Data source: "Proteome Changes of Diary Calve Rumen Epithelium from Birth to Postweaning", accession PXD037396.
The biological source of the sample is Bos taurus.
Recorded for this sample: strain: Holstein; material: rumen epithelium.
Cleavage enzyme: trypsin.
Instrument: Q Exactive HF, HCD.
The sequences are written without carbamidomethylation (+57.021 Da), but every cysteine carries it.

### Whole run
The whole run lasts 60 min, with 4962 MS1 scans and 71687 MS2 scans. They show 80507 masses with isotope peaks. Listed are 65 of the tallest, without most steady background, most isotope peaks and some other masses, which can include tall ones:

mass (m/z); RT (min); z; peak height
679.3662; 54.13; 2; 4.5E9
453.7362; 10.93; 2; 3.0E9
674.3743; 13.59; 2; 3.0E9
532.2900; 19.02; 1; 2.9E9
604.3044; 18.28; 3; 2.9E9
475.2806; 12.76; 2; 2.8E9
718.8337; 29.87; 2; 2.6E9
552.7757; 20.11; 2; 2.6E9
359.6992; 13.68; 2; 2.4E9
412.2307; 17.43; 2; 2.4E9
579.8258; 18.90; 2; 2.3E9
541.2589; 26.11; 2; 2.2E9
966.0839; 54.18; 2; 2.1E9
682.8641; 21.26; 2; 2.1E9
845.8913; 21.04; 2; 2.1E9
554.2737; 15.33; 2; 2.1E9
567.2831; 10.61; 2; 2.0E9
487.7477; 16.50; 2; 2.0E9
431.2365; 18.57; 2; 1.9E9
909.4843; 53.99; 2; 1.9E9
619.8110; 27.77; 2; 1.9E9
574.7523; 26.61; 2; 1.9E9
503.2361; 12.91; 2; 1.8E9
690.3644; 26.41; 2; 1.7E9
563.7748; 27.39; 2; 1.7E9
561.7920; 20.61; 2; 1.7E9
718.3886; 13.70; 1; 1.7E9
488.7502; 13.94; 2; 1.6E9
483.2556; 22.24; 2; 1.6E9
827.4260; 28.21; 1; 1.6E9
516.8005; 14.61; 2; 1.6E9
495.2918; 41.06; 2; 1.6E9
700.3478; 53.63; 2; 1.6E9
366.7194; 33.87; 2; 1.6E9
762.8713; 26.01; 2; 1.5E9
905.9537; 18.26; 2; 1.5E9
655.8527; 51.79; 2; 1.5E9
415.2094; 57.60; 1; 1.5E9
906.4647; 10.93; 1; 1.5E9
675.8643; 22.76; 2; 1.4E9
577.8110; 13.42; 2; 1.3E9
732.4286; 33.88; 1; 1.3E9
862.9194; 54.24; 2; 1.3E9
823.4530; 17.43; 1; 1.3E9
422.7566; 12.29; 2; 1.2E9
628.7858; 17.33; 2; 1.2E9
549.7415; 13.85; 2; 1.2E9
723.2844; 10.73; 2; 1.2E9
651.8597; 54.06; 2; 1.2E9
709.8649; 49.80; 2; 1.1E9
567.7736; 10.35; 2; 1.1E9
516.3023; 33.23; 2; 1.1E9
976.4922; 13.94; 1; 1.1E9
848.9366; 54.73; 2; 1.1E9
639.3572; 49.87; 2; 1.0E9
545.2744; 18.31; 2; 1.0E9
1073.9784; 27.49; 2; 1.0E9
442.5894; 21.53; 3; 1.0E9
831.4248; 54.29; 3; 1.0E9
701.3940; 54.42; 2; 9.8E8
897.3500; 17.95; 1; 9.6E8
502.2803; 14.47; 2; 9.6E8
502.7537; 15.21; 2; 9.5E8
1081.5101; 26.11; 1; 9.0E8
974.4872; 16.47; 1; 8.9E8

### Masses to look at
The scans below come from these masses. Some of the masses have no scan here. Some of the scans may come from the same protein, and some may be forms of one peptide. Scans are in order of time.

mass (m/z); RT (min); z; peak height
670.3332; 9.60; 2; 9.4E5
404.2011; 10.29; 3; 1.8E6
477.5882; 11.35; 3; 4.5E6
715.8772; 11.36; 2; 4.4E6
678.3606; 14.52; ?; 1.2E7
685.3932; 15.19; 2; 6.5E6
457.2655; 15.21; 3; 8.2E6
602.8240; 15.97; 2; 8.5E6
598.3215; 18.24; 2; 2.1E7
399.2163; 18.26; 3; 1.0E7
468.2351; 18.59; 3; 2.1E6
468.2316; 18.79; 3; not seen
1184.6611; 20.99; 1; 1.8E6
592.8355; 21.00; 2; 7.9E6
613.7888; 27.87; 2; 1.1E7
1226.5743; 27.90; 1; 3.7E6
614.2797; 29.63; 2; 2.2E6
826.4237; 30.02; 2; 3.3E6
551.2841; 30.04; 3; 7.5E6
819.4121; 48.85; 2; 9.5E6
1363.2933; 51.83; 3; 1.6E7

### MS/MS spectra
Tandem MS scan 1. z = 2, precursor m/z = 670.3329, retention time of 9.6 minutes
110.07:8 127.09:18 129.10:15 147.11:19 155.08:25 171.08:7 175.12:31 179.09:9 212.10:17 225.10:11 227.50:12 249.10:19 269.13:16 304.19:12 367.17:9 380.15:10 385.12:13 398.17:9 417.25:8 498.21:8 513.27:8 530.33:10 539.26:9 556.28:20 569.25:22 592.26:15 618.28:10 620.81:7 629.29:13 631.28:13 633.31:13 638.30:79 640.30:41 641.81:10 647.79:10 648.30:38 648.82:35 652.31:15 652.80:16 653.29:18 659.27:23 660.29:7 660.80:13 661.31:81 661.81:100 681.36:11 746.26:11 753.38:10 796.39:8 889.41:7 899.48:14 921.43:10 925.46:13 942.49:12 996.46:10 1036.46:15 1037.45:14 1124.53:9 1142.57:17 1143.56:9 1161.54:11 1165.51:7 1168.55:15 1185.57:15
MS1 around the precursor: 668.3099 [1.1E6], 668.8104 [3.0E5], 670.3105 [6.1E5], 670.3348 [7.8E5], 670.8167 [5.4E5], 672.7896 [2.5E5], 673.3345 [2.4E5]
Candidate: GPGGESSVIHDR[Deamidated]K
How sure: highly likely
Fragment assignments:
- y1, 147.11
- y2, 304.19
- y4, 556.28
- y8, 942.49
- y11, 1185.57
- y12(2+), 641.81
- b2, 155.08
- b3, 212.10
- b4, 269.13
- b5, 398.17
- b10, 921.43
- b11, 1036.46
- y1-H2O, 129.10
- y4-NH3, 539.26
- y8-NH3, 925.46
- y11-NH3, 1168.55
- y12-NH3(2+), 633.31
- b5-H2O, 380.15
- b8-H2O, 653.29
- a2, 127.09
- p-NH3(2+), 661.81
- Imm-H, 110.07

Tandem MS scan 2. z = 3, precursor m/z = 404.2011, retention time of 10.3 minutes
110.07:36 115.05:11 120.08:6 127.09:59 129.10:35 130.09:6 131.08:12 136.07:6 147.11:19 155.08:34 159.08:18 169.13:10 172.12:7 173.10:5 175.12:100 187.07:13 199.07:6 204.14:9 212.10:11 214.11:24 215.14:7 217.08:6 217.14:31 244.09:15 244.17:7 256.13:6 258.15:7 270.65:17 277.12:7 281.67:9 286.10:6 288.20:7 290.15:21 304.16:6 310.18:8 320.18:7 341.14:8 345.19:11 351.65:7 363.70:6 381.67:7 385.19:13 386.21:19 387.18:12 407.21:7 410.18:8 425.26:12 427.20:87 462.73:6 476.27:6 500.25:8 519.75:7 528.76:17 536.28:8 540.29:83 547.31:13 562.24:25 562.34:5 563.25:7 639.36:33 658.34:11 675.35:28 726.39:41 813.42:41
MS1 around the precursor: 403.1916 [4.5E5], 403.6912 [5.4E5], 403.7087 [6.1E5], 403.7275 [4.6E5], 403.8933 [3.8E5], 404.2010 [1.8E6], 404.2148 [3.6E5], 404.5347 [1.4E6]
Relative to scan 1, the neutral mass is about 129.07 Da lighter. Recurring here: that scan's b2 and b3. Moved by the same mass: scan 1's y2 to 175.12 (y1 here), y4 to 427.20 (y3 here), y8 to 813.42 (y7 here).
Candidate: GPGGESSVIHDR
How sure: almost certain
Fragment assignments:
- y1, 175.12
- y2, 290.15
- y3, 427.20
- y3(2+), 214.11
- y4, 540.29
- y4(2+), 270.65
- y5, 639.36
- y5(2+), 320.18
- y6, 726.39
- y6(2+), 363.70
- y7, 813.42
- y7(2+), 407.21
- y9(2+), 500.25
- y10(2+), 528.76
- y11(3+), 385.19
- b2, 155.08
- b3, 212.10
- y3-NH3, 410.18
- y8-H2O(2+), 462.73
- y10-H2O(2+), 519.75
- a2, 127.09
- internal-GG, 115.05
- internal-GE-CO, 159.08
- internal-GE, 187.07
- internal-ES-H2O, 199.07
- internal-ES, 217.08
- internal-GGE, 244.09
- internal-PGGE, 341.14
- Imm-H, 110.07

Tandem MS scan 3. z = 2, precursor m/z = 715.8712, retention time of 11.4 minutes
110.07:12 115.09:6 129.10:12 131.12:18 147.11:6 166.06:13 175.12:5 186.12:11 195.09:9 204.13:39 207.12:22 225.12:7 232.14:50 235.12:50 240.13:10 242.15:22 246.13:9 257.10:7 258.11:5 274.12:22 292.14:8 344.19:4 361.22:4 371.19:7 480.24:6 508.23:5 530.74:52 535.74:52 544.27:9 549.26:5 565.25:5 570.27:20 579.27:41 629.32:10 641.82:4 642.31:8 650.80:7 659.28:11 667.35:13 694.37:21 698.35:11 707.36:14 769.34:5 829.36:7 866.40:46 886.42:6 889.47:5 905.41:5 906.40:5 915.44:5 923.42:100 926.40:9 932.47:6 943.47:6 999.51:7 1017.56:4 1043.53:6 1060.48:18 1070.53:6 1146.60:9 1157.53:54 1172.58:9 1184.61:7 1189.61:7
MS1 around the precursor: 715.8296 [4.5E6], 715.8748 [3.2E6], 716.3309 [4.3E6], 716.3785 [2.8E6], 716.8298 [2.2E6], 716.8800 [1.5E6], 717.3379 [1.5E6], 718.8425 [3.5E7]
Candidate: IQEKEEELAR[Deamidated]GK
How sure: highly likely
Fragment assignments:
- y1, 147.11
- y2, 204.13
- y3, 361.22
- y8, 932.47
- y10, 1189.61
- b2, 242.15
- b3, 371.19
- b7, 886.42
- b8, 999.51
- b9, 1070.53
- y1-H2O, 129.10
- y2-H2O, 186.12
- y3-NH3, 344.19
- y8-NH3, 915.44
- y10-NH3, 1172.58
- b2-NH3, 225.12
- p-NH3(2+), 707.36

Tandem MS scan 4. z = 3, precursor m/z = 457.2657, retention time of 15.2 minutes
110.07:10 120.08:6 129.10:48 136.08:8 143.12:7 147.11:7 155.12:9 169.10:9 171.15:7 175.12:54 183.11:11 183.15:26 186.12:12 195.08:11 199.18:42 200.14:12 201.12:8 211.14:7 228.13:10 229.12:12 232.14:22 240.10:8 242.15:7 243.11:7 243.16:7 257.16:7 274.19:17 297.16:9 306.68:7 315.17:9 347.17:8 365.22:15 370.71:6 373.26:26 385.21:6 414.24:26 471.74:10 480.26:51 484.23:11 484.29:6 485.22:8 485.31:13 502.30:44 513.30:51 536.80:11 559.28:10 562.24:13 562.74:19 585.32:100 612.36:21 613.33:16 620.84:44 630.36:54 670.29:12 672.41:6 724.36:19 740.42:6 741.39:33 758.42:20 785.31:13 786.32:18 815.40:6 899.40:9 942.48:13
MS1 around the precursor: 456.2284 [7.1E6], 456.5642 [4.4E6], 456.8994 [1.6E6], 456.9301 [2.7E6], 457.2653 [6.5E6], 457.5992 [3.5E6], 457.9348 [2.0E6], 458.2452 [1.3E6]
Candidate: GKEVVVQQEVVR
How sure: almost certain
Fragment assignments:
- y1, 175.12
- y2, 274.19
- y3, 373.26
- y4, 502.30
- y5, 630.36
- y6, 758.42
- b2, 186.12
- b3, 315.17
- b4, 414.24
- b5, 513.30
- b6, 612.36
- y2-NH3, 257.16
- y4-H2O, 484.29
- y5-NH3, 613.33
- y5-H2O(2+), 306.68
- y6-NH3, 741.39
- y6-H2O(2+), 370.71
- b2-NH3, 169.10
- b3-H2O, 297.16
- a5, 485.31

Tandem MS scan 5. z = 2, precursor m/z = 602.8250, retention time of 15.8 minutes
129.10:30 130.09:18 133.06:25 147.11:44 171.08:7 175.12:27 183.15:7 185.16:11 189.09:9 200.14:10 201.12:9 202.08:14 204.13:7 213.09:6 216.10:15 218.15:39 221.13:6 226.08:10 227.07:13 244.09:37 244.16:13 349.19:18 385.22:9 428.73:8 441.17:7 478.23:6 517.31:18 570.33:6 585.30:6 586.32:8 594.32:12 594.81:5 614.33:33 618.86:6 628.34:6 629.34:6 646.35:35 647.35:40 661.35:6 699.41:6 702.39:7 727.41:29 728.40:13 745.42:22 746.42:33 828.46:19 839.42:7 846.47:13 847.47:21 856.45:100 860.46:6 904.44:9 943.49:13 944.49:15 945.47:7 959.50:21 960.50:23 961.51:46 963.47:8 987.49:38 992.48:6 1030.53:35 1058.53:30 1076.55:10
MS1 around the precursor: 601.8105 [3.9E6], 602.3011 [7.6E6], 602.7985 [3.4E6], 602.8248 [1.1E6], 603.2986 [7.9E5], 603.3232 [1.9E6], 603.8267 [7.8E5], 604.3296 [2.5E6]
Candidate: RLQSEIEMAK
How sure: almost certain
Fragment assignments:
- y1, 147.11
- y2, 218.15
- y3, 349.19
- y4, 478.23
- b5, 614.33
- b6, 727.41
- b7, 856.45
- b7(2+), 428.73
- b8, 987.49
- b9, 1058.53
- y1-H2O, 129.10
- y1-NH3, 130.09
- y2-H2O, 200.14
- y2-NH3, 201.12
- y9-H2O, 1030.53
- b7-NH3, 839.42
- a6, 699.41
- a7, 828.46
- a8, 959.50
- a8 13C, 960.50

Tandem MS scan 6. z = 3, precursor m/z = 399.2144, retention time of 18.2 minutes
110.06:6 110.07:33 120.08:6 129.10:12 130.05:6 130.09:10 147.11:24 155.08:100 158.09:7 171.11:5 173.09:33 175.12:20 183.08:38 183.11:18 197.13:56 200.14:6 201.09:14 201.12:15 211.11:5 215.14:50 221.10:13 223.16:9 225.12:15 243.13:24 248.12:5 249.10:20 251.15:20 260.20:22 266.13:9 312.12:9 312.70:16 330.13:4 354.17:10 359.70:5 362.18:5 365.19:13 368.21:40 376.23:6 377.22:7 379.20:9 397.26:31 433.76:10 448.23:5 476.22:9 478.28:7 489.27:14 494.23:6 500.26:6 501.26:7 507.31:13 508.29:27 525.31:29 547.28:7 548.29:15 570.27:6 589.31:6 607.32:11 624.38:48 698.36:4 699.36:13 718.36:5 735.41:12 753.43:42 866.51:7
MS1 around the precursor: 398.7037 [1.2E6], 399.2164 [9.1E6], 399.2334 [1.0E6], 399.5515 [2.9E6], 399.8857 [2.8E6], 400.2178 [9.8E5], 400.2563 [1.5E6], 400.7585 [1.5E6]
Candidate: EAELEVQHLK
How sure: almost certain
Fragment assignments:
- y1, 147.11
- y2, 260.20
- y3, 397.26
- y4, 525.31
- y5, 624.38
- y5(2+), 312.70
- y6, 753.43
- y6(2+), 377.22
- y7, 866.51
- y7(2+), 433.76
- b2, 201.09
- b3, 330.13
- y1-H2O, 129.10
- y1-NH3, 130.09
- y4-H2O, 507.31
- y4-NH3, 508.29
- y6-H2O, 735.41
- y6-H2O(2+), 368.21
- y8-H2O(2+), 489.27
- b2-H2O, 183.08
- b3-H2O, 312.12
- a2, 173.09
- internal-EL-CO, 215.14
- internal-HL-CO, 223.16
- internal-EL-H2O, 225.12
- internal-EL, 243.13
- internal-HL, 251.15
- internal-QH, 266.13
- internal-VQH, 365.19
- internal-VQHL, 478.28
- internal-EVQH, 494.23
- Imm-H, 110.07

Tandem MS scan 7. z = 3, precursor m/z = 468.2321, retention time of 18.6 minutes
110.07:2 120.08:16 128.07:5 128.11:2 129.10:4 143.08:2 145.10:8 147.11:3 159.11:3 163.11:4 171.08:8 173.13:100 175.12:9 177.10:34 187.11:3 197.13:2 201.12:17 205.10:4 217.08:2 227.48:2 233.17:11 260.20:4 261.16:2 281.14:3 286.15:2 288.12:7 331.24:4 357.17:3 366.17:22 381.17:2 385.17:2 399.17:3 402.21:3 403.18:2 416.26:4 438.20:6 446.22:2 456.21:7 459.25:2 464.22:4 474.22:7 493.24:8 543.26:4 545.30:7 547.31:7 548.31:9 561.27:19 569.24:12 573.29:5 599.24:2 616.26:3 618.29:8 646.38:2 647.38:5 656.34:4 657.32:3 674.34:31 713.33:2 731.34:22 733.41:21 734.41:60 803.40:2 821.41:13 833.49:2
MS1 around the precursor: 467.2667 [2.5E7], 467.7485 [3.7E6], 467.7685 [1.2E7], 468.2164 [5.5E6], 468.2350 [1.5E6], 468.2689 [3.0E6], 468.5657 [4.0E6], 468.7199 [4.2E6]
Candidate: DKDQEIEELQR
How sure: highly likely
Fragment assignments:
- y1, 175.12
- y3, 416.26
- y4, 545.30
- y5, 674.34
- b5, 616.26
- y2-NH3, 286.15
- y5-H2O, 656.34
- y5-NH3, 657.32
- b3-H2O(2+), 171.08
- b5-NH3, 599.24

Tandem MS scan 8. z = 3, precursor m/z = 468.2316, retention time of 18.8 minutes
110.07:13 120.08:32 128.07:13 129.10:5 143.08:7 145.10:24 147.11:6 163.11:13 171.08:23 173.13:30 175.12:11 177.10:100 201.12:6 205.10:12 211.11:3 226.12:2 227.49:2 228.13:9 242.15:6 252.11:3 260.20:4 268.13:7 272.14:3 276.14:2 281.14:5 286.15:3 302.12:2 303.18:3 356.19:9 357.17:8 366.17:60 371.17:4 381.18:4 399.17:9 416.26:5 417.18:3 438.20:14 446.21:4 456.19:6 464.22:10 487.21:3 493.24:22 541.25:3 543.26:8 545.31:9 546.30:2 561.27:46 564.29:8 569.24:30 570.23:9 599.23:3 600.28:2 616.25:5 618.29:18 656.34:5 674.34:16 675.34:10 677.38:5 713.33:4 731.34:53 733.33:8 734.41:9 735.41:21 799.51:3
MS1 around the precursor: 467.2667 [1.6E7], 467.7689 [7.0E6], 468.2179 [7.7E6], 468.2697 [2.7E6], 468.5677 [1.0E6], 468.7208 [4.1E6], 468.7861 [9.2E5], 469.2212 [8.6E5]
The same precursor as scan 7 and at about the same time. The peaks in common include that scan's b5, y1, y3, y4 and y5.
Candidate: DKDQEIEELQR
How sure: highly likely
Fragment assignments:
- y1, 175.12
- y2, 303.18
- y3, 416.26
- y4, 545.31
- y5, 674.34
- b4, 487.21
- b5, 616.25
- y2-NH3, 286.15
- y5-H2O, 656.34
- b2-H2O, 226.12
- b3-H2O(2+), 171.08
- b5-NH3, 599.23

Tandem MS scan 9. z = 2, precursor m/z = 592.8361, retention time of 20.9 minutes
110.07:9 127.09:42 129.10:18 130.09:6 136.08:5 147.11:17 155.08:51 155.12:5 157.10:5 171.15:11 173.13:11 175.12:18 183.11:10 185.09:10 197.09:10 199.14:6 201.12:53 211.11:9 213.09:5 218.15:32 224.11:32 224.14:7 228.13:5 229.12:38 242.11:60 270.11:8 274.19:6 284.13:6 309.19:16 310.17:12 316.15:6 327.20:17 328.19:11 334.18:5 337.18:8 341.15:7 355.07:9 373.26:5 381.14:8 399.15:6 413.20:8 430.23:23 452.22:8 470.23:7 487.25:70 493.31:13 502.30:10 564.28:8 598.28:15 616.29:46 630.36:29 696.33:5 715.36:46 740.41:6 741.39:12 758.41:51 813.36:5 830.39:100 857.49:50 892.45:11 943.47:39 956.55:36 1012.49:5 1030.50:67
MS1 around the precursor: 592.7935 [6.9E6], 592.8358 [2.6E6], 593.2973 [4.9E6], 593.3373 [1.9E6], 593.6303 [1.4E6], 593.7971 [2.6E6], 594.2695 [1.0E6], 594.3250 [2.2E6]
Against scan 4, the neutral mass is about 185.12 Da lighter. Shared peaks include scan 4's y1, y2, y3, y4, y5 and y6. Moved by the same mass: scan 4's b4 to 229.12 (b2 here), b5 to 328.19 (b3 here).
Candidate: EVVVQQEVVR
How sure: almost certain
Fragment assignments:
- y1, 175.12
- y2, 274.19
- y3, 373.26
- y4, 502.30
- y5, 630.36
- y6, 758.41
- y7, 857.49
- y8, 956.55
- b2, 229.12
- b3, 328.19
- y6-H2O, 740.41
- y6-NH3, 741.39
- b2-H2O, 211.11
- b3-H2O, 310.17
- a2, 201.12
- internal-VVQ, 327.20
Likely co-fragmented peptide: GPSLDVEGPDAK, charge 2, m/z 592.79; its peaks: y1 147.11, b2 155.08, y2 218.15, b3 242.11, y4 430.23, y5 487.25, y6 616.29, y7 715.36, y8 830.39, y9 943.47, y10 1030.50

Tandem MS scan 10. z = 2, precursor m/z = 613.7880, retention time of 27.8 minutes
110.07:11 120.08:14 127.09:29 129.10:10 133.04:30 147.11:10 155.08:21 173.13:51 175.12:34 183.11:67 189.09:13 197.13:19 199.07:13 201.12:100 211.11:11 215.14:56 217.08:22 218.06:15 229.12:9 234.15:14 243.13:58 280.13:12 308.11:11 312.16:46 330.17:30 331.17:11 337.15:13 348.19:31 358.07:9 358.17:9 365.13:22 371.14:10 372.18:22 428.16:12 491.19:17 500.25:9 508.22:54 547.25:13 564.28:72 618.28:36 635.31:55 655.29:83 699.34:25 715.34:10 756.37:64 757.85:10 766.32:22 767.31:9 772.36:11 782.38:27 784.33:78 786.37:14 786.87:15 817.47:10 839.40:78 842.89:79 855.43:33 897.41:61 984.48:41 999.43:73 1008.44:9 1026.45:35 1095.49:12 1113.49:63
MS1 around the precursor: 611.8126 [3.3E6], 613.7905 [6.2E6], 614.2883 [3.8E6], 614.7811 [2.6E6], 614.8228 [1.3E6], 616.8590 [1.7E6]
Candidate: LSELEFCNSK
How sure: almost certain
Fragment assignments:
- y1, 147.11
- y2, 234.15
- y3, 348.19
- y4, 508.22
- y5, 655.29
- y6, 784.33
- y7, 897.41
- y8, 1026.45
- y9, 1113.49
- b2, 201.12
- b3, 330.17
- y1-H2O, 129.10
- y3-NH3, 331.17
- y4-NH3, 491.19
- y6-H2O, 766.32
- y6-NH3, 767.31
- y8-H2O, 1008.44
- y9-H2O, 1095.49
- b2-H2O, 183.11
- b3-H2O, 312.16
- a2, 173.13
- internal-SE-CO, 189.09
- internal-SE-H2O, 199.07
- internal-EL-CO, 215.14
- internal-SE, 217.08
- internal-EL, 243.13
- internal-FC, 308.11
- internal-ELE, 372.18
- Imm-F, 120.08
- Imm-C(cam), 133.04
Likely co-fragmented peptide: EVCGFAPYER, charge 2, m/z 614.27; its peaks: y1 175.12, b2 229.12, y4 564.28, y5 635.31, y6 782.38, y7 839.40, y8 999.43

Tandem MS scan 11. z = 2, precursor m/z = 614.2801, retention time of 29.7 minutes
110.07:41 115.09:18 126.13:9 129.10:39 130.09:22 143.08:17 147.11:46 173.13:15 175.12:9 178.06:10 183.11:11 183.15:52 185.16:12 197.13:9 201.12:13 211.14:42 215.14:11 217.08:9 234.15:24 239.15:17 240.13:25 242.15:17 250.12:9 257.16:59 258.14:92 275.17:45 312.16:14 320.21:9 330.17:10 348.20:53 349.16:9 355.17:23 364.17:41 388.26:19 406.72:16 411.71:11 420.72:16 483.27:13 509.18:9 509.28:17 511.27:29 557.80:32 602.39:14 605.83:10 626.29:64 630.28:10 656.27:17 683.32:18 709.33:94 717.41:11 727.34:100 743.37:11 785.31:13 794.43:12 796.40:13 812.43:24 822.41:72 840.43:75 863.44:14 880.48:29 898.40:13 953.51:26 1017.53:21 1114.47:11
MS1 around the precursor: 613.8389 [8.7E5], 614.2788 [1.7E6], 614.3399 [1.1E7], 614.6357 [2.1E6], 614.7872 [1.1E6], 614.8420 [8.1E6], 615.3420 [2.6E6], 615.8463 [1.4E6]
Compared with scan 10, this peptide measures about 0.98 Da heavier. Shared peaks include scan 10's b2, b3, y1 and y2. Shifted by that mass: that scan's y5 to 656.27, y6 to 785.31, y7 to 898.40, y9 to 1114.47.
Candidate: LSELEFCN[Deamidated]SK
How sure: highly likely
Fragment assignments:
- y1, 147.11
- y2, 234.15
- y5, 656.27
- y6, 785.31
- y7, 898.40
- y9, 1114.47
- b2, 201.12
- b3, 330.17
- y1-H2O, 129.10
- y1-NH3, 130.09
- b2-H2O, 183.11
- b3-H2O, 312.16
- a2, 173.13

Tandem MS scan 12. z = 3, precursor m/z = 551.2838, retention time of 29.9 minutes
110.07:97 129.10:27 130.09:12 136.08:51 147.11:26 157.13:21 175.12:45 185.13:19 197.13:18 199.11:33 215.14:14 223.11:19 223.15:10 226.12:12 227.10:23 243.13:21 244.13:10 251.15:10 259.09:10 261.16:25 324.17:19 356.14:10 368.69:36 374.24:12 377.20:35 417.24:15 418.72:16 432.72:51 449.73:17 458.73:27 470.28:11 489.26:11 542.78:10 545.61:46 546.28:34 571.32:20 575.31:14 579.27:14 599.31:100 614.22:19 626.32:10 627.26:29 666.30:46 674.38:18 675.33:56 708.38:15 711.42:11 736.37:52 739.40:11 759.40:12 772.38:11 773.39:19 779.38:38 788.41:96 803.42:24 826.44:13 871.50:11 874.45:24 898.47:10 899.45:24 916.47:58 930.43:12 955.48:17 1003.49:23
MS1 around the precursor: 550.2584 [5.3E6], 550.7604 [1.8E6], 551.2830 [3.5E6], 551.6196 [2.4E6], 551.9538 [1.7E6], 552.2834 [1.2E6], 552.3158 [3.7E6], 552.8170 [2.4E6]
Candidate: RAELEHQLEELER
How sure: almost certain
Fragment assignments:
- y1, 175.12
- y3, 417.24
- y4, 546.28
- y5, 675.33
- y6, 788.41
- y7, 916.47
- b4, 470.28
- b5, 599.31
- b6, 736.37
- b6(2+), 368.69
- b7(2+), 432.72
- b8(2+), 489.26
- y7-H2O, 898.47
- y7-NH3, 899.45
- y7-H2O(2+), 449.73
- a5, 571.32
- a6, 708.38
- p-NH3(3+), 545.61
- internal-EL-CO, 215.14
- internal-EL, 243.13
- internal-EE, 259.09
- Imm-H, 110.07

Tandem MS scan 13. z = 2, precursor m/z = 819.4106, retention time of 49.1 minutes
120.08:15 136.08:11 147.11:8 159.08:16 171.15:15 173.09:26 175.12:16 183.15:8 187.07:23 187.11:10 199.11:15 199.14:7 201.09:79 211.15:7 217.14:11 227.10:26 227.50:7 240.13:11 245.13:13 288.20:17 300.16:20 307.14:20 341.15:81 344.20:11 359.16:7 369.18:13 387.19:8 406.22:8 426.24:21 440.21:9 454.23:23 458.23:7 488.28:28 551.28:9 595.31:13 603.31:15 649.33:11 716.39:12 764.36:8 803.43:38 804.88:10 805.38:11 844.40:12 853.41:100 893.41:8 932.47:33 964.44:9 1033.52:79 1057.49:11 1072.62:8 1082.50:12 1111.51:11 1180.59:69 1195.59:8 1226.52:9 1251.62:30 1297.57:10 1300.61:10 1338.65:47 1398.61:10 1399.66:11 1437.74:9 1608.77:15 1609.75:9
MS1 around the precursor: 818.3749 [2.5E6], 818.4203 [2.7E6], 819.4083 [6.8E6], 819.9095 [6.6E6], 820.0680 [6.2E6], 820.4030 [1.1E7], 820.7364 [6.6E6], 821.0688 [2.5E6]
Candidate: AEVSAFTESIDAELR
How sure: almost certain
Fragment assignments:
- y1, 175.12
- y2, 288.20
- y4, 488.28
- y5, 603.31
- y6, 716.39
- y7, 803.43
- y8, 932.47
- y9, 1033.52
- y10, 1180.59
- y11, 1251.62
- y12, 1338.65
- y13, 1437.74
- b2, 201.09
- b3, 300.16
- b4, 387.19
- b5, 458.23
- b4-H2O, 369.18
- b5-H2O, 440.21
- a2, 173.09
- internal-SA, 159.08
- internal-VS, 187.11
- Imm-F, 120.08
Likely co-fragmented peptide: DAIPENLPPLTADFAEDKDVCK, charge 3, m/z 820.07; its peaks: y1 147.11, b2 187.07, y2 307.14, y3 406.22, y5 649.33, y6 764.36, y8 964.44, y9 1111.51, y11 1297.57, y14 1608.77

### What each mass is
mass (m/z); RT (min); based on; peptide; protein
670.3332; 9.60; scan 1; GPGGESSVIHDR[Deamidated]K; PPL
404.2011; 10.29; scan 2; GPGGESSVIHDR; PPL
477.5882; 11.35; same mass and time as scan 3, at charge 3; IQEKEEELAR[Deamidated]GK; PPL
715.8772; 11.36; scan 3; IQEKEEELAR[Deamidated]GK; PPL
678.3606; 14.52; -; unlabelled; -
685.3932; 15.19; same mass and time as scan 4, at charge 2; GKEVVVQQEVVR; PPL
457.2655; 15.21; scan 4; GKEVVVQQEVVR; PPL
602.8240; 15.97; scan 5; RLQSEIEMAK; PPL
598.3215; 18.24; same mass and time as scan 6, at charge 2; EAELEVQHLK; PPL
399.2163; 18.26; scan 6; EAELEVQHLK; PPL
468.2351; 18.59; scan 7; DKDQEIEELQR; PPL
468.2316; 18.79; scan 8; DKDQEIEELQR; PPL
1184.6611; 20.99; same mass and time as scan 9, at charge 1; EVVVQQEVVR; PPL
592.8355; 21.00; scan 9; EVVVQQEVVR; PPL
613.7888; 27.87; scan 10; LSELEFCNSK; PPL
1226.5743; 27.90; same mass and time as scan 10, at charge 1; LSELEFCNSK; PPL
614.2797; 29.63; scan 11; LSELEFCN[Deamidated]SK; PPL
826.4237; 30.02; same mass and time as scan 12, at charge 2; RAELEHQLEELER; PPL
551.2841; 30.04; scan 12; RAELEHQLEELER; PPL
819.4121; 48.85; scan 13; AEVSAFTESIDAELR; PPL
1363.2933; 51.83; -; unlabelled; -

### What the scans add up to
- Scans 1, 2, 3, 4, 5, 6, 7, 8, 9, 10, 11, 12 and 13: 11 peptides of Periplakin (PPL, F1N2K8). These scans cover residues 1448-1469, 1478-1492, 1508-1520, 1527-1536, 1656-1665, 1693-1702, 1743-1753 and 1817-1829 of its 1871 residues.